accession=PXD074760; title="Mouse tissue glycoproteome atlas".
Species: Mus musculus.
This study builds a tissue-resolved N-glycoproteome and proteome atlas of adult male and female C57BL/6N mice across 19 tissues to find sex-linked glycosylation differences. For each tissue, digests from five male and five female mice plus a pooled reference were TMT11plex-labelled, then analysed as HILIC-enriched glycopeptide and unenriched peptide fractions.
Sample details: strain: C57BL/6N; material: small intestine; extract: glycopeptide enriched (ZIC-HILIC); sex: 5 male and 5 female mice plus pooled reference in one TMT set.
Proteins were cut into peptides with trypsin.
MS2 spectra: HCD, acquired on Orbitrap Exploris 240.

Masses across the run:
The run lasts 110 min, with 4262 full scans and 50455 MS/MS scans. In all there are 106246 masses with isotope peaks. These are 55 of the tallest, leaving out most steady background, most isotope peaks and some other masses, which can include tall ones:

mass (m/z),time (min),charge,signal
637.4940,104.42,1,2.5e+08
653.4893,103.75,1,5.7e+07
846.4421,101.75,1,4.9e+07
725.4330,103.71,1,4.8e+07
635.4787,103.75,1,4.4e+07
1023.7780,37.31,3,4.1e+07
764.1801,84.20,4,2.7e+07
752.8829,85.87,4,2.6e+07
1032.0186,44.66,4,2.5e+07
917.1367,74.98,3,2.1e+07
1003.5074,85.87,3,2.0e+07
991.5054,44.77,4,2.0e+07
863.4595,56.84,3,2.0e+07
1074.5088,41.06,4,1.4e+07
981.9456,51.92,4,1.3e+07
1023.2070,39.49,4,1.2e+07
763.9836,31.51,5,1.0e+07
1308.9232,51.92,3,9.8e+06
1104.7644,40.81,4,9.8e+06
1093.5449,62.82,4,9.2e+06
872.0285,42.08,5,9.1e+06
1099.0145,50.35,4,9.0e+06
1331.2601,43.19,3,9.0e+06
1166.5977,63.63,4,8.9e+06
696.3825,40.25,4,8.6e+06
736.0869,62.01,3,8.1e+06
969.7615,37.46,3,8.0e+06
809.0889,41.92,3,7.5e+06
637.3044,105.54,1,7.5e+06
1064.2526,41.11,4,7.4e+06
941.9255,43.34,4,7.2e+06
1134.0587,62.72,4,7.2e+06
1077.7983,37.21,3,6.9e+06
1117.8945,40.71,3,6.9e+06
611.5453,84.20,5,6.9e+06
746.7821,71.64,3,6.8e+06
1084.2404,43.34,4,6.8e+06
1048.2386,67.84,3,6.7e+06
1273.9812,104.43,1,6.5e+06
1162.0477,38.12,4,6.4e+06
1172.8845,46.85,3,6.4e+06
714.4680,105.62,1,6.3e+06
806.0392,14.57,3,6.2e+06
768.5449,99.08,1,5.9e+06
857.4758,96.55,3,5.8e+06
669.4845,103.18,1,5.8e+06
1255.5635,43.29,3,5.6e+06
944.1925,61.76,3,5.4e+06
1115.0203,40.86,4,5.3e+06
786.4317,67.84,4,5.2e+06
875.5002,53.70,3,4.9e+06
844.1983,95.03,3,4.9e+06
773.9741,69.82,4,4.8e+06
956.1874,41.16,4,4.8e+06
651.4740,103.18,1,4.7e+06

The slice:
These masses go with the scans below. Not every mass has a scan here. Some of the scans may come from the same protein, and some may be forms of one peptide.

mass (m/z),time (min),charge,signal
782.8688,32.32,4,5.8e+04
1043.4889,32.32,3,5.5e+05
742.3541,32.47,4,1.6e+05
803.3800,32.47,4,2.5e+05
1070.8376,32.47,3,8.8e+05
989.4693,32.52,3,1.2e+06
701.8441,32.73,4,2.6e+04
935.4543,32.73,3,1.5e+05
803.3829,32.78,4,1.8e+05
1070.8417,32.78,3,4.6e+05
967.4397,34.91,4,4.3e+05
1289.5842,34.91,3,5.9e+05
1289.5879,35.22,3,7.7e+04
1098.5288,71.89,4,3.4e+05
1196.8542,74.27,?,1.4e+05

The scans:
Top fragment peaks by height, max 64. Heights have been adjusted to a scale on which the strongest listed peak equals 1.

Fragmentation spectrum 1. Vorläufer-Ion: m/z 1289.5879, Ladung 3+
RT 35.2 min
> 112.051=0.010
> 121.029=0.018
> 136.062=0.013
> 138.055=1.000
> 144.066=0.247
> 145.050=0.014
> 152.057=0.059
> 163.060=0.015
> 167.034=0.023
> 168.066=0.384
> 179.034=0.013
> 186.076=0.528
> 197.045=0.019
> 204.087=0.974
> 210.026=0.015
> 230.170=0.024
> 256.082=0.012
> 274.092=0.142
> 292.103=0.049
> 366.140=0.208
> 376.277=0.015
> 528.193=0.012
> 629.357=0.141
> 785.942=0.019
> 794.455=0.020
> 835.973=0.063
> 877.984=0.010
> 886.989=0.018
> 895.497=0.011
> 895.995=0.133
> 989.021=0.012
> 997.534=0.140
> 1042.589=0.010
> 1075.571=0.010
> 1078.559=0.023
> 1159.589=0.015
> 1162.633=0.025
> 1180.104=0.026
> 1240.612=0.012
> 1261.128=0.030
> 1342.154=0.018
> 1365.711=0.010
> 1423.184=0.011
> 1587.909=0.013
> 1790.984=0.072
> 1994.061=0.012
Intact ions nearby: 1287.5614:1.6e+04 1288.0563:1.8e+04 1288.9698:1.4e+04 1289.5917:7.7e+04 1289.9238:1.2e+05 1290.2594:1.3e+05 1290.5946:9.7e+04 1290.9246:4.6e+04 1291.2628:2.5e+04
Fragment annotation: y1 at 376.277, b3 at 629.357, b6-NH3 at 895.497, ox HexNAc fragment at 138.055, ox HexNAc fragment at 144.066, ox HexNAc-2H2O at 168.066, ox HexNAc-H2O at 186.076, ox HexNAc at 204.087, ox NeuAc-H2O at 274.092, ox NeuAc at 292.103, ox HexHexNAc at 366.140, ox Hex2HexNAc at 528.193, Y0^2+ at 794.455, Y1^2+ at 895.995, Y2^2+ at 997.534, Y3^2+ at 1078.559, Y4^2+ at 1159.589, Y5^2+ at 1240.612, Y0 at 1587.909, Y1 at 1790.984, Y2 at 1994.061, whole tag at 230.170
Best hit: [TMT6plex]-RQDPVSWNK[TMT6plex], glycosylated (about 2279 Da of glycan, composition uncertain) 90%

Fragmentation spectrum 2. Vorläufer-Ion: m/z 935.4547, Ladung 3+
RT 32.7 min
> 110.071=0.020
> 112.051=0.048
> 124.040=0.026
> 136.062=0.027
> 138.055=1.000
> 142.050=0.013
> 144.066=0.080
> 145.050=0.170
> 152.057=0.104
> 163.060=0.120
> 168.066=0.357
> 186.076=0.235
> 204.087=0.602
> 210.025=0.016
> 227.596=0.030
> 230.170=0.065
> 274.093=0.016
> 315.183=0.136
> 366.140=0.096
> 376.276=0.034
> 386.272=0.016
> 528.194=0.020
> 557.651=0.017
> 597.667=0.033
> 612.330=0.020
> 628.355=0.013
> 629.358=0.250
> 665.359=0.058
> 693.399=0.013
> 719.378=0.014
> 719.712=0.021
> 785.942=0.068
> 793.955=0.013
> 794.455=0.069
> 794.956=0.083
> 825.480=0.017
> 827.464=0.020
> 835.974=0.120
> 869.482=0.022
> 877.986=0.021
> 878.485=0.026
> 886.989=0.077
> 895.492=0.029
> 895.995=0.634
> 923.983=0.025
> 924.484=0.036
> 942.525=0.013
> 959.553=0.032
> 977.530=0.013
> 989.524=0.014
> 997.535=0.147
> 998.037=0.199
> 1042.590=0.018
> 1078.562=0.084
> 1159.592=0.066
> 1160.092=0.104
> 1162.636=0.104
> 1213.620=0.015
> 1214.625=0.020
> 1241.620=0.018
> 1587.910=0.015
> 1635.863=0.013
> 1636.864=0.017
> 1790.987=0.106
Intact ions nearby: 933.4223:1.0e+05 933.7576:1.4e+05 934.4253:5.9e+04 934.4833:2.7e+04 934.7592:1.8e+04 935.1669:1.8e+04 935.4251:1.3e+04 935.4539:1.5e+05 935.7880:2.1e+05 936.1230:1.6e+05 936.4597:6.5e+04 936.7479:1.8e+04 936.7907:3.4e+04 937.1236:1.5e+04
Fragment annotation: y1 at 376.276, y6 at 959.553, b1 at 386.272, b3 at 629.358, b3^2+ at 315.183, b5 at 825.480, y6-NH3 at 942.525, b3-NH3 at 612.330, b6-NH3 at 895.492, ox HexNAc fragment at 138.055, ox HexNAc fragment at 144.066, ox HexNAc-2H2O at 168.066, ox HexNAc-H2O at 186.076, ox HexNAc at 204.087, ox HexHexNAc at 366.140, ox Hex2HexNAc at 528.194, Y1^3+ at 597.667, Y2^3+ at 665.359, Y3^3+ at 719.378, Y0^2+ at 794.455, Y1^2+ at 895.995, Y2^2+ at 997.535, Y3^2+ at 1078.562, Y4^2+ at 1159.592, Y0 at 1587.910, Y1 at 1790.987, whole tag at 230.170, Y3^3+ isotope at 719.712, Y0^2+ isotope at 794.956, Y2^2+ isotope at 998.037, Y4^2+ isotope at 1160.092
Best hit: [TMT6plex]-RQDPVSWNK[TMT6plex] plus an N-glycan near 1216 Da; its composition is open 90%

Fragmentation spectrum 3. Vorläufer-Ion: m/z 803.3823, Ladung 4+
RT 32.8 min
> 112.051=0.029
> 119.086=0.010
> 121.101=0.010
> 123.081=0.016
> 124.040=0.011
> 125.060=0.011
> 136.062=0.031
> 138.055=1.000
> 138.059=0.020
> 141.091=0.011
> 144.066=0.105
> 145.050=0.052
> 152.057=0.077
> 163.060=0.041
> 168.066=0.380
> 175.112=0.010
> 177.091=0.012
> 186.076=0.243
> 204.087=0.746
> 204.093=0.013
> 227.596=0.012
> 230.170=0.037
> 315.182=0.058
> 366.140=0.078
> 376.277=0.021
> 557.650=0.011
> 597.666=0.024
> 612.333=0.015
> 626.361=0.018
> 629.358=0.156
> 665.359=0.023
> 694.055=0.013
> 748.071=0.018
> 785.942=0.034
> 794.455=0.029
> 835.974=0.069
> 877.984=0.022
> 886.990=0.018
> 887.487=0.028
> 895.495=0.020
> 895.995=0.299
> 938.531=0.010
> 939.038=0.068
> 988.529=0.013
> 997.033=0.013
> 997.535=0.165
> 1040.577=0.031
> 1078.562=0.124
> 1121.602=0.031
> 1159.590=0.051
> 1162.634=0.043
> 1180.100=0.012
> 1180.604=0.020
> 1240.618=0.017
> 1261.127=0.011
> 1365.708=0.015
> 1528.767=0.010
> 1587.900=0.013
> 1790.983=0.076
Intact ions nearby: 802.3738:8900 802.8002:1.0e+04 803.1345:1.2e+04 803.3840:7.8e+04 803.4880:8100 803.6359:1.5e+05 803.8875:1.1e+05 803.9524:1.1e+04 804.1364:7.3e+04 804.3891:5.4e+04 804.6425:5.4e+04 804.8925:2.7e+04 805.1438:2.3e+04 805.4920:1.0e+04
Fragment annotation: y1 at 376.277, b3 at 629.358, b3^2+ at 315.182, b3-NH3 at 612.333, b6-NH3 at 895.495, ox HexNAc fragment at 138.055, ox HexNAc fragment at 144.066, ox HexNAc-2H2O at 168.066, ox HexNAc-H2O at 186.076, ox HexNAc at 204.087, ox HexHexNAc at 366.140, Y1^3+ at 597.666, Y2^3+ at 665.359, Y0^2+ at 794.455, Y1^2+ at 895.995, Y2^2+ at 997.535, Y3^2+ at 1078.562, Y4^2+ at 1159.590, Y5^2+ at 1240.618, Y0 at 1587.900, Y1 at 1790.983, whole tag at 230.170
Best hit: [TMT6plex]-RQDPVSWNK[TMT6plex] with an N-glycan of about 1623 Da, composition not settled 90%

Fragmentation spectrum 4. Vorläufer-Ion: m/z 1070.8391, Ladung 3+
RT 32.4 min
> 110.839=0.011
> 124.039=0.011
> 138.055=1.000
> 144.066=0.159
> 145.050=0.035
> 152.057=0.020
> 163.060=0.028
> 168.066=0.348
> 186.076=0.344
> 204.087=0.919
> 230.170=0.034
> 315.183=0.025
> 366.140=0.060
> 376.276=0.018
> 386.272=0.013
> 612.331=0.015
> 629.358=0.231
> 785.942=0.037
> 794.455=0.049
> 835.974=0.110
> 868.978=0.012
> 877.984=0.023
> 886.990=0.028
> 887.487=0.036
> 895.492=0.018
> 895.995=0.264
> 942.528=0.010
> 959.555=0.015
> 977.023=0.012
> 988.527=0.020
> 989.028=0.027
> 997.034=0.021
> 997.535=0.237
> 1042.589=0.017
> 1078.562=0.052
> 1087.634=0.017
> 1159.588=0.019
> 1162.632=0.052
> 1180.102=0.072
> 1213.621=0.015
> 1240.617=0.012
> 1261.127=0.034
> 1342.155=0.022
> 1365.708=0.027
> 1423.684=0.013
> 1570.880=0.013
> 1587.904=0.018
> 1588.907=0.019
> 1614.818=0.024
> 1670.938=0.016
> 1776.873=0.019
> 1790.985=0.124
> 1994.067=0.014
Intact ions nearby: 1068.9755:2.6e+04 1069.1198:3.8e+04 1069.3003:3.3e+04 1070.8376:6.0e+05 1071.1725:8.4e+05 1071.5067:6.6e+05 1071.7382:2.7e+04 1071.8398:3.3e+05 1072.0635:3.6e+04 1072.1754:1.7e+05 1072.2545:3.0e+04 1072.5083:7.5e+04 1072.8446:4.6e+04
Fragment annotation: y1 at 376.276, y6 at 959.555, b1 at 386.272, b3 at 629.358, b3^2+ at 315.183, y6-NH3 at 942.528, b3-NH3 at 612.331, b6-NH3 at 895.492, ox HexNAc fragment at 138.055, ox HexNAc fragment at 144.066, ox HexNAc-2H2O at 168.066, ox HexNAc-H2O at 186.076, ox HexNAc at 204.087, ox HexHexNAc at 366.140, Y0^2+ at 794.455, Y1^2+ at 895.995, Y2^2+ at 997.535, Y3^2+ at 1078.562, Y4^2+ at 1159.588, Y5^2+ at 1240.617, Y0 at 1587.904, Y1 at 1790.985, Y2 at 1994.067, whole tag at 230.170, Y0 isotope at 1588.907
Best hit: [TMT6plex]-RQDPVSWN[Glycan:HexNAc4Hex5]K[TMT6plex] 90%

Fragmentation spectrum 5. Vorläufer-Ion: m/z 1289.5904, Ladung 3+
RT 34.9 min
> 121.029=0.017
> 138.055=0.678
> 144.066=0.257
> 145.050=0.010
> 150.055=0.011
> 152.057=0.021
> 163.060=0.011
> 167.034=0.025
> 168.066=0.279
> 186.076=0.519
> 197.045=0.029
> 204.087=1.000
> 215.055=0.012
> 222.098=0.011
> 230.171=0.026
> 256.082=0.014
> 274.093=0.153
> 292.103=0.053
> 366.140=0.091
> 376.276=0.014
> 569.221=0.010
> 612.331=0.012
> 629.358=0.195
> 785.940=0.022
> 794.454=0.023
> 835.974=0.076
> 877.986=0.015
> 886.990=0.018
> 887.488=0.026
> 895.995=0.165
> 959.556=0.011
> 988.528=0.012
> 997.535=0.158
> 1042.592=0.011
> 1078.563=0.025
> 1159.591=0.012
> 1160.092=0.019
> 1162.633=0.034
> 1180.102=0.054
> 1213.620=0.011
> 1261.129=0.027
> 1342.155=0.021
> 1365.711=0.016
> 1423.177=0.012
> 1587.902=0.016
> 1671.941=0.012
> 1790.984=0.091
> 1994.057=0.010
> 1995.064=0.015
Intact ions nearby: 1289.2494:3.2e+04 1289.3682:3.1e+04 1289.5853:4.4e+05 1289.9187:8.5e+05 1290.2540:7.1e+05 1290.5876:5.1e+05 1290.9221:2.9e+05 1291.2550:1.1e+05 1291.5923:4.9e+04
Fragment annotation: y1 at 376.276, y6 at 959.556, b3 at 629.358, b3-NH3 at 612.331, ox HexNAc fragment at 138.055, ox HexNAc fragment at 144.066, ox HexNAc-2H2O at 168.066, ox HexNAc-H2O at 186.076, ox HexNAc at 204.087, ox NeuAc-H2O at 274.093, ox NeuAc at 292.103, ox HexHexNAc at 366.140, Y0^2+ at 794.454, Y1^2+ at 895.995, Y2^2+ at 997.535, Y3^2+ at 1078.563, Y4^2+ at 1159.591, Y0 at 1587.902, Y1 at 1790.984, Y2 at 1994.057, whole tag at 230.171, Y4^2+ isotope at 1160.092, Y2 isotope at 1995.064
Best hit: [TMT6plex]-RQDPVSWNK[TMT6plex] plus an N-glycan near 2279 Da; its composition is open 90%

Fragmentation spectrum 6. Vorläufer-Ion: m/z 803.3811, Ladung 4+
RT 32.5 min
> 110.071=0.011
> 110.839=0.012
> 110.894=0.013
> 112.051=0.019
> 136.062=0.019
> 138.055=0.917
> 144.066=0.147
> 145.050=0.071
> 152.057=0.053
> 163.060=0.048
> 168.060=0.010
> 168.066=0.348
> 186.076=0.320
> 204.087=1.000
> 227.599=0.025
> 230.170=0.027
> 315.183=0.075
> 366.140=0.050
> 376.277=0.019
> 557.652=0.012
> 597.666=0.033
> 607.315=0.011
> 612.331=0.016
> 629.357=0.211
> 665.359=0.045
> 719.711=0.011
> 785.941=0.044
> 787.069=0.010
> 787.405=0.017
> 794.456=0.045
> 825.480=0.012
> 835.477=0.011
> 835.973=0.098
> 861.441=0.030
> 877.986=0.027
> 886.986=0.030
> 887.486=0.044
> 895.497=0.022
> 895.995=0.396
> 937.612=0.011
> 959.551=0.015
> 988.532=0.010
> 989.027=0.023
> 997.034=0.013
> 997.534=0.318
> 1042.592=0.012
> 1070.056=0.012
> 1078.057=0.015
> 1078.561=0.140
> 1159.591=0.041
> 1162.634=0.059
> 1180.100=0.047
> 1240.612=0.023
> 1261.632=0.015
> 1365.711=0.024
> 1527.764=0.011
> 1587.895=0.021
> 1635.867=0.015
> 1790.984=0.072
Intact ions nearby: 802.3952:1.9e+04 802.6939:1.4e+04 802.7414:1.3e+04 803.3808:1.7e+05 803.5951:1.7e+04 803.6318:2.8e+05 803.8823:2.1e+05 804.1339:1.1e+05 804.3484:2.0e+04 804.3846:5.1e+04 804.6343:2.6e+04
Fragment annotation: y1 at 376.277, y6 at 959.551, b3 at 629.357, b3^2+ at 315.183, b5 at 825.480, b3-NH3 at 612.331, ox HexNAc fragment at 138.055, ox HexNAc fragment at 144.066, ox HexNAc-2H2O at 168.066, ox HexNAc-H2O at 186.076, ox HexNAc at 204.087, ox HexHexNAc at 366.140, Y1^3+ at 597.666, Y2^3+ at 665.359, Y0^2+ at 794.456, Y1^2+ at 895.995, Y2^2+ at 997.534, Y3^2+ at 1078.561, Y4^2+ at 1159.591, Y5^2+ at 1240.612, Y0 at 1587.895, Y1 at 1790.984, whole tag at 230.170
Best hit: [TMT6plex]-RQDPVSWN[Glycan:HexNAc4Hex5]K[TMT6plex] 90%

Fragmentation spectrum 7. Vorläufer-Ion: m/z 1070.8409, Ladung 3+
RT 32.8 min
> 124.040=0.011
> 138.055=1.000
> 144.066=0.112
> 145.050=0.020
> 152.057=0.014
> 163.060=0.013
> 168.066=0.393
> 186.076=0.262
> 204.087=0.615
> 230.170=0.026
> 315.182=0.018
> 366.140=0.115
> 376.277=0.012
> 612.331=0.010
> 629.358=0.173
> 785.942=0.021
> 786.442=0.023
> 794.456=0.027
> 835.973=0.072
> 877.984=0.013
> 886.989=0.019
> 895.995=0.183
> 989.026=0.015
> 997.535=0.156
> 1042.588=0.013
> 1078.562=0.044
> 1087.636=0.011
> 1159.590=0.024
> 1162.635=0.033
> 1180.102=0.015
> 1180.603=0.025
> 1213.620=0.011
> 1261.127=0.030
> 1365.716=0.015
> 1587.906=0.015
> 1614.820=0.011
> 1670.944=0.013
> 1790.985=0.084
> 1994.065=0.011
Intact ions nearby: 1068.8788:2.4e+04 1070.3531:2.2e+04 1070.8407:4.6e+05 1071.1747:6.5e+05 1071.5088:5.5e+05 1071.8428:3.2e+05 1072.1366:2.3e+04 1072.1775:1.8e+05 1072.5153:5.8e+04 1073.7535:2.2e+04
Fragment annotation: y1 at 376.277, b3 at 629.358, b3^2+ at 315.182, b3-NH3 at 612.331, ox HexNAc fragment at 138.055, ox HexNAc fragment at 144.066, ox HexNAc-2H2O at 168.066, ox HexNAc-H2O at 186.076, ox HexNAc at 204.087, ox HexHexNAc at 366.140, Y0^2+ at 794.456, Y1^2+ at 895.995, Y2^2+ at 997.535, Y3^2+ at 1078.562, Y4^2+ at 1159.590, Y0 at 1587.906, Y1 at 1790.985, Y2 at 1994.065, whole tag at 230.170
Best hit: [TMT6plex]-RQDPVSWNK[TMT6plex] carrying about 1623 Da of N-glycan of unsettled composition 90%

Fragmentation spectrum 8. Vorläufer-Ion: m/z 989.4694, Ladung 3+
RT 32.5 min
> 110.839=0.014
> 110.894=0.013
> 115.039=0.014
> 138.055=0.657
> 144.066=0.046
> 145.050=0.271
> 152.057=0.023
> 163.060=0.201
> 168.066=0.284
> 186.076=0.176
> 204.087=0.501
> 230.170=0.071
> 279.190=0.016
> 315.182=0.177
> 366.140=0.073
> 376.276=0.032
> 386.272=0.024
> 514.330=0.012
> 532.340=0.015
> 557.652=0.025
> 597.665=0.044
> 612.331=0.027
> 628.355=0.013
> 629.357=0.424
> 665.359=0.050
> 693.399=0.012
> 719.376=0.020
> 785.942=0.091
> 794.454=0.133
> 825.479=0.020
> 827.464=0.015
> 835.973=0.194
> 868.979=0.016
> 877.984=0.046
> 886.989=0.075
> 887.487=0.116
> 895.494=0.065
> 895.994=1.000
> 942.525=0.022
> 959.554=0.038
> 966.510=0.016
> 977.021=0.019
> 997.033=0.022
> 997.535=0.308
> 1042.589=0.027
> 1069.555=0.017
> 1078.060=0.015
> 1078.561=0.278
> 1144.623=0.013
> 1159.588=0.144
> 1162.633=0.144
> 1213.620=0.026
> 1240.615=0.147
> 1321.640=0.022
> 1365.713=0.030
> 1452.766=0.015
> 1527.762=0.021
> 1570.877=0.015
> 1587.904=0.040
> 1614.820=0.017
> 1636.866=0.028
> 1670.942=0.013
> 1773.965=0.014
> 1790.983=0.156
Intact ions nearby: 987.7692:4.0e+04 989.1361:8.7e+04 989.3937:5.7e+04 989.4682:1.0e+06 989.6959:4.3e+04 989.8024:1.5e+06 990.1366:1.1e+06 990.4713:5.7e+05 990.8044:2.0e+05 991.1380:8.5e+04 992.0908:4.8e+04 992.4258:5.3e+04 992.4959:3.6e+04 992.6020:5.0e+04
Fragment annotation: y1 at 376.276, y6 at 959.554, b1 at 386.272, b2 at 514.330, b3 at 629.357, b3^2+ at 315.182, b5 at 825.479, y6-NH3 at 942.525, b3-NH3 at 612.331, ox HexNAc fragment at 138.055, ox HexNAc fragment at 144.066, ox HexNAc-2H2O at 168.066, ox HexNAc-H2O at 186.076, ox HexNAc at 204.087, ox HexHexNAc at 366.140, Y1^3+ at 597.665, Y2^3+ at 665.359, Y3^3+ at 719.376, Y0^2+ at 794.454, Y1^2+ at 895.994, Y2^2+ at 997.535, Y3^2+ at 1078.561, Y4^2+ at 1159.588, Y5^2+ at 1240.615, Y0 at 1587.904, Y1 at 1790.983, whole tag at 230.170
Best hit: [TMT6plex]-RQDPVSWN[Glycan:HexNAc2Hex6]K[TMT6plex] 90%

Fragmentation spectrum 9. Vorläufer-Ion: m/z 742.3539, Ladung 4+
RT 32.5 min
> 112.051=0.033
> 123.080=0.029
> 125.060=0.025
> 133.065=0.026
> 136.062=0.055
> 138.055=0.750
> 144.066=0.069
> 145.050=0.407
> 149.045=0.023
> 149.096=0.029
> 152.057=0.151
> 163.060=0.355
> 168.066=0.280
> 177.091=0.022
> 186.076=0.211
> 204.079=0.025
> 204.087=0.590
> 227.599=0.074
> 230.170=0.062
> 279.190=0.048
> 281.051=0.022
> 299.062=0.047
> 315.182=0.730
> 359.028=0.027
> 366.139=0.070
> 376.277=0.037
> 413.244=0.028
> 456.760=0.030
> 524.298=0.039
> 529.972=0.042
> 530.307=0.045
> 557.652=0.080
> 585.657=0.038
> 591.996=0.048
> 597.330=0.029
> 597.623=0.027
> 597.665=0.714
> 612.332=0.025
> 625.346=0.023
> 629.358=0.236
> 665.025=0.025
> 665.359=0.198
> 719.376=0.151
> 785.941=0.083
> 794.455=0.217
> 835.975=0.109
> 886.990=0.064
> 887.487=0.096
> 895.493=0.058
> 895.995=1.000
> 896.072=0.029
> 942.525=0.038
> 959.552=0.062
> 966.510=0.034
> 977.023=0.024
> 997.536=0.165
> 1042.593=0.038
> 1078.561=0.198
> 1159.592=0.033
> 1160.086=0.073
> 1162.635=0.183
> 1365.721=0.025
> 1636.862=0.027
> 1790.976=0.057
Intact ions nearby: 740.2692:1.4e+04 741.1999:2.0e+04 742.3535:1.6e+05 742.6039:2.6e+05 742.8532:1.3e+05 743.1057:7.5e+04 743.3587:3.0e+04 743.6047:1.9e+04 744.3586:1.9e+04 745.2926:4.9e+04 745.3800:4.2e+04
Fragment annotation: y1 at 376.277, y6 at 959.552, b3 at 629.358, b3^2+ at 315.182, b5^2+ at 413.244, b6^2+ at 456.760, y6-NH3 at 942.525, b3-NH3 at 612.332, b6-NH3 at 895.493, ox HexNAc fragment at 138.055, ox HexNAc fragment at 144.066, ox HexNAc-2H2O at 168.066, ox HexNAc-H2O at 186.076, ox HexNAc at 204.087, ox HexHexNAc at 366.139, Y0^3+ at 529.972, Y1^3+ at 597.665, Y2^3+ at 665.359, Y3^3+ at 719.376, Y0^2+ at 794.455, Y1^2+ at 895.995, Y2^2+ at 997.536, Y3^2+ at 1078.561, Y4^2+ at 1159.592, Y1 at 1790.976, whole tag at 230.170, Y0^3+ isotope at 530.307, Y4^2+ isotope at 1160.086
Best hit: [TMT6plex]-RQDPVSWN[Glycan:HexNAc2Hex6]K[TMT6plex] 90%

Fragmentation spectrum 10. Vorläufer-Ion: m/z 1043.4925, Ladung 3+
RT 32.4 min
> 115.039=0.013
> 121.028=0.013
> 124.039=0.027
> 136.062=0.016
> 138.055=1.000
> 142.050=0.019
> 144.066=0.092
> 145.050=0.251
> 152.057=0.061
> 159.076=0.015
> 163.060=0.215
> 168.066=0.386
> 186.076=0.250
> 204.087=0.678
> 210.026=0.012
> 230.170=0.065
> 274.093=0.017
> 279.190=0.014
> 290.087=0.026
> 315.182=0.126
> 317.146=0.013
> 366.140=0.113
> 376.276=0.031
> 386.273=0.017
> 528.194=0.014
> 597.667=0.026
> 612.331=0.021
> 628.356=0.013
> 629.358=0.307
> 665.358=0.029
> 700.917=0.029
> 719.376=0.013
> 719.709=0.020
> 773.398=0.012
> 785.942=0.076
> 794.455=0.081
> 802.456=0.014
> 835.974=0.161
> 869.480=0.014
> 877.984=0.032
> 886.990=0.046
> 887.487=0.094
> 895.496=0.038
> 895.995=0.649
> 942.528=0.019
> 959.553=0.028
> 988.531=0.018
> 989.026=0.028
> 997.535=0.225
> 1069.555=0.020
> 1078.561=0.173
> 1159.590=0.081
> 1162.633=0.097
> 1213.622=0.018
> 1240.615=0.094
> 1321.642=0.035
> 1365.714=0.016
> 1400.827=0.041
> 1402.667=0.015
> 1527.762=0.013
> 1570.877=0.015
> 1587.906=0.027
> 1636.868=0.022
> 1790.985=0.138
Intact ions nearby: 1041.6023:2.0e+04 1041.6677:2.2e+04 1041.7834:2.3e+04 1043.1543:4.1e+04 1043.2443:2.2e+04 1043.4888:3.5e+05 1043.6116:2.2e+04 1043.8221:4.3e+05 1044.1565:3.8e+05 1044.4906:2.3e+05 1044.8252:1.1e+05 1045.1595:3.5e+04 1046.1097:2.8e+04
Fragment annotation: y1 at 376.276, y6 at 959.553, b1 at 386.273, b3 at 629.358, b3^2+ at 315.182, y6-NH3 at 942.528, b3-NH3 at 612.331, ox HexNAc fragment at 138.055, ox HexNAc fragment at 144.066, ox HexNAc-2H2O at 168.066, ox HexNAc-H2O at 186.076, ox HexNAc at 204.087, ox HexHexNAc at 366.140, ox Hex2HexNAc at 528.194, Y1^3+ at 597.667, Y2^3+ at 665.358, Y3^3+ at 719.376, Y4^3+ at 773.398, Y0^2+ at 794.455, Y1^2+ at 895.995, Y2^2+ at 997.535, Y3^2+ at 1078.561, Y4^2+ at 1159.590, Y5^2+ at 1240.615, Y0 at 1587.906, Y1 at 1790.985, whole tag at 230.170, Y3^3+ isotope at 719.709
Best hit: [TMT6plex]-RQDPVSWNK[TMT6plex], glycosylated (about 1541 Da of glycan, composition uncertain) 90%

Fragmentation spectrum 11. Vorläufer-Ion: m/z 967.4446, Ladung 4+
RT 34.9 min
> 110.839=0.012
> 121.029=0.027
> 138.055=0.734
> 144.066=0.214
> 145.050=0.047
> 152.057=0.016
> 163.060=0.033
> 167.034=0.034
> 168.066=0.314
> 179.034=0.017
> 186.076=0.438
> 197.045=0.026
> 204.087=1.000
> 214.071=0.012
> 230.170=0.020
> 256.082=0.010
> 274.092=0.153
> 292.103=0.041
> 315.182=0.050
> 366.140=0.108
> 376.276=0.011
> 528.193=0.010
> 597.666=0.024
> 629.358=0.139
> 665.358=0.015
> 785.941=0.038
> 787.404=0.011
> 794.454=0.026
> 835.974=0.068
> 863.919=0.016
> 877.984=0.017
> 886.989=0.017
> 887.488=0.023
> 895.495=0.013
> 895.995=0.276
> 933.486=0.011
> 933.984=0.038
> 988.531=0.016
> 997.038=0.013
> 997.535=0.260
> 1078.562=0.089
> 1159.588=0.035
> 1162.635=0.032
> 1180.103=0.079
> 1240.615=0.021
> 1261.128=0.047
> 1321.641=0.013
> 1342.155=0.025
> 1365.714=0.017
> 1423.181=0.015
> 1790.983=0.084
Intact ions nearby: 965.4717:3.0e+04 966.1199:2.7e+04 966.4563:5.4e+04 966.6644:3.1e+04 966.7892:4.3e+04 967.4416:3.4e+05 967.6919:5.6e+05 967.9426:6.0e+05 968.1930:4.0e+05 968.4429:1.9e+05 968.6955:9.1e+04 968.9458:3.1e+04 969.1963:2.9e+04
Fragment annotation: y1 at 376.276, b3 at 629.358, b3^2+ at 315.182, b6-NH3 at 895.495, ox HexNAc fragment at 138.055, ox HexNAc fragment at 144.066, ox HexNAc-2H2O at 168.066, ox HexNAc-H2O at 186.076, ox HexNAc at 204.087, ox NeuAc-H2O at 274.092, ox NeuAc at 292.103, ox HexHexNAc at 366.140, ox Hex2HexNAc at 528.193, Y1^3+ at 597.666, Y2^3+ at 665.358, Y0^2+ at 794.454, Y1^2+ at 895.995, Y2^2+ at 997.535, Y3^2+ at 1078.562, Y4^2+ at 1159.588, Y5^2+ at 1240.615, Y1 at 1790.983, whole tag at 230.170
Best hit: [TMT6plex]-RQDPVSWNK[TMT6plex] plus an N-glycan near 2279 Da; its composition is open 90%

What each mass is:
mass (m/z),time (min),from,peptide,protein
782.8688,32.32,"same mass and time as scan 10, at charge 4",[TMT6plex]-RQDPVSWNK[TMT6plex] carrying about 1541 Da of N-glycan of unsettled composition,Mgam
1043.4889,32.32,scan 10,[TMT6plex]-RQDPVSWNK[TMT6plex] plus an N-glycan near 1541 Da; its composition is open,Mgam
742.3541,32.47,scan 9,[TMT6plex]-RQDPVSWN[Glycan:HexNAc2Hex6]K[TMT6plex],Mgam
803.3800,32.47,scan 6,[TMT6plex]-RQDPVSWN[Glycan:HexNAc4Hex5]K[TMT6plex],Mgam
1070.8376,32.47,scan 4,[TMT6plex]-RQDPVSWN[Glycan:HexNAc4Hex5]K[TMT6plex],Mgam
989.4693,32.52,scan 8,[TMT6plex]-RQDPVSWN[Glycan:HexNAc2Hex6]K[TMT6plex],Mgam
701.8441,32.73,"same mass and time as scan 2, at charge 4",[TMT6plex]-RQDPVSWNK[TMT6plex] plus an N-glycan near 1216 Da; its composition is open,Mgam
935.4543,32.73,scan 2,"[TMT6plex]-RQDPVSWNK[TMT6plex], glycosylated (about 1216 Da of glycan, composition uncertain)",Mgam
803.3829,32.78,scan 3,"[TMT6plex]-RQDPVSWNK[TMT6plex] with an N-glycan of about 1623 Da, composition not settled",Mgam
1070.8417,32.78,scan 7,"[TMT6plex]-RQDPVSWNK[TMT6plex], glycosylated (about 1623 Da of glycan, composition uncertain)",Mgam
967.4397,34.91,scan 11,[TMT6plex]-RQDPVSWNK[TMT6plex] plus an N-glycan near 2279 Da; its composition is open,Mgam
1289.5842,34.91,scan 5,"[TMT6plex]-RQDPVSWNK[TMT6plex], glycosylated (about 2279 Da of glycan, composition uncertain)",Mgam
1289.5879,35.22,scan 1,[TMT6plex]-RQDPVSWNK[TMT6plex] plus an N-glycan near 2279 Da; its composition is open,Mgam
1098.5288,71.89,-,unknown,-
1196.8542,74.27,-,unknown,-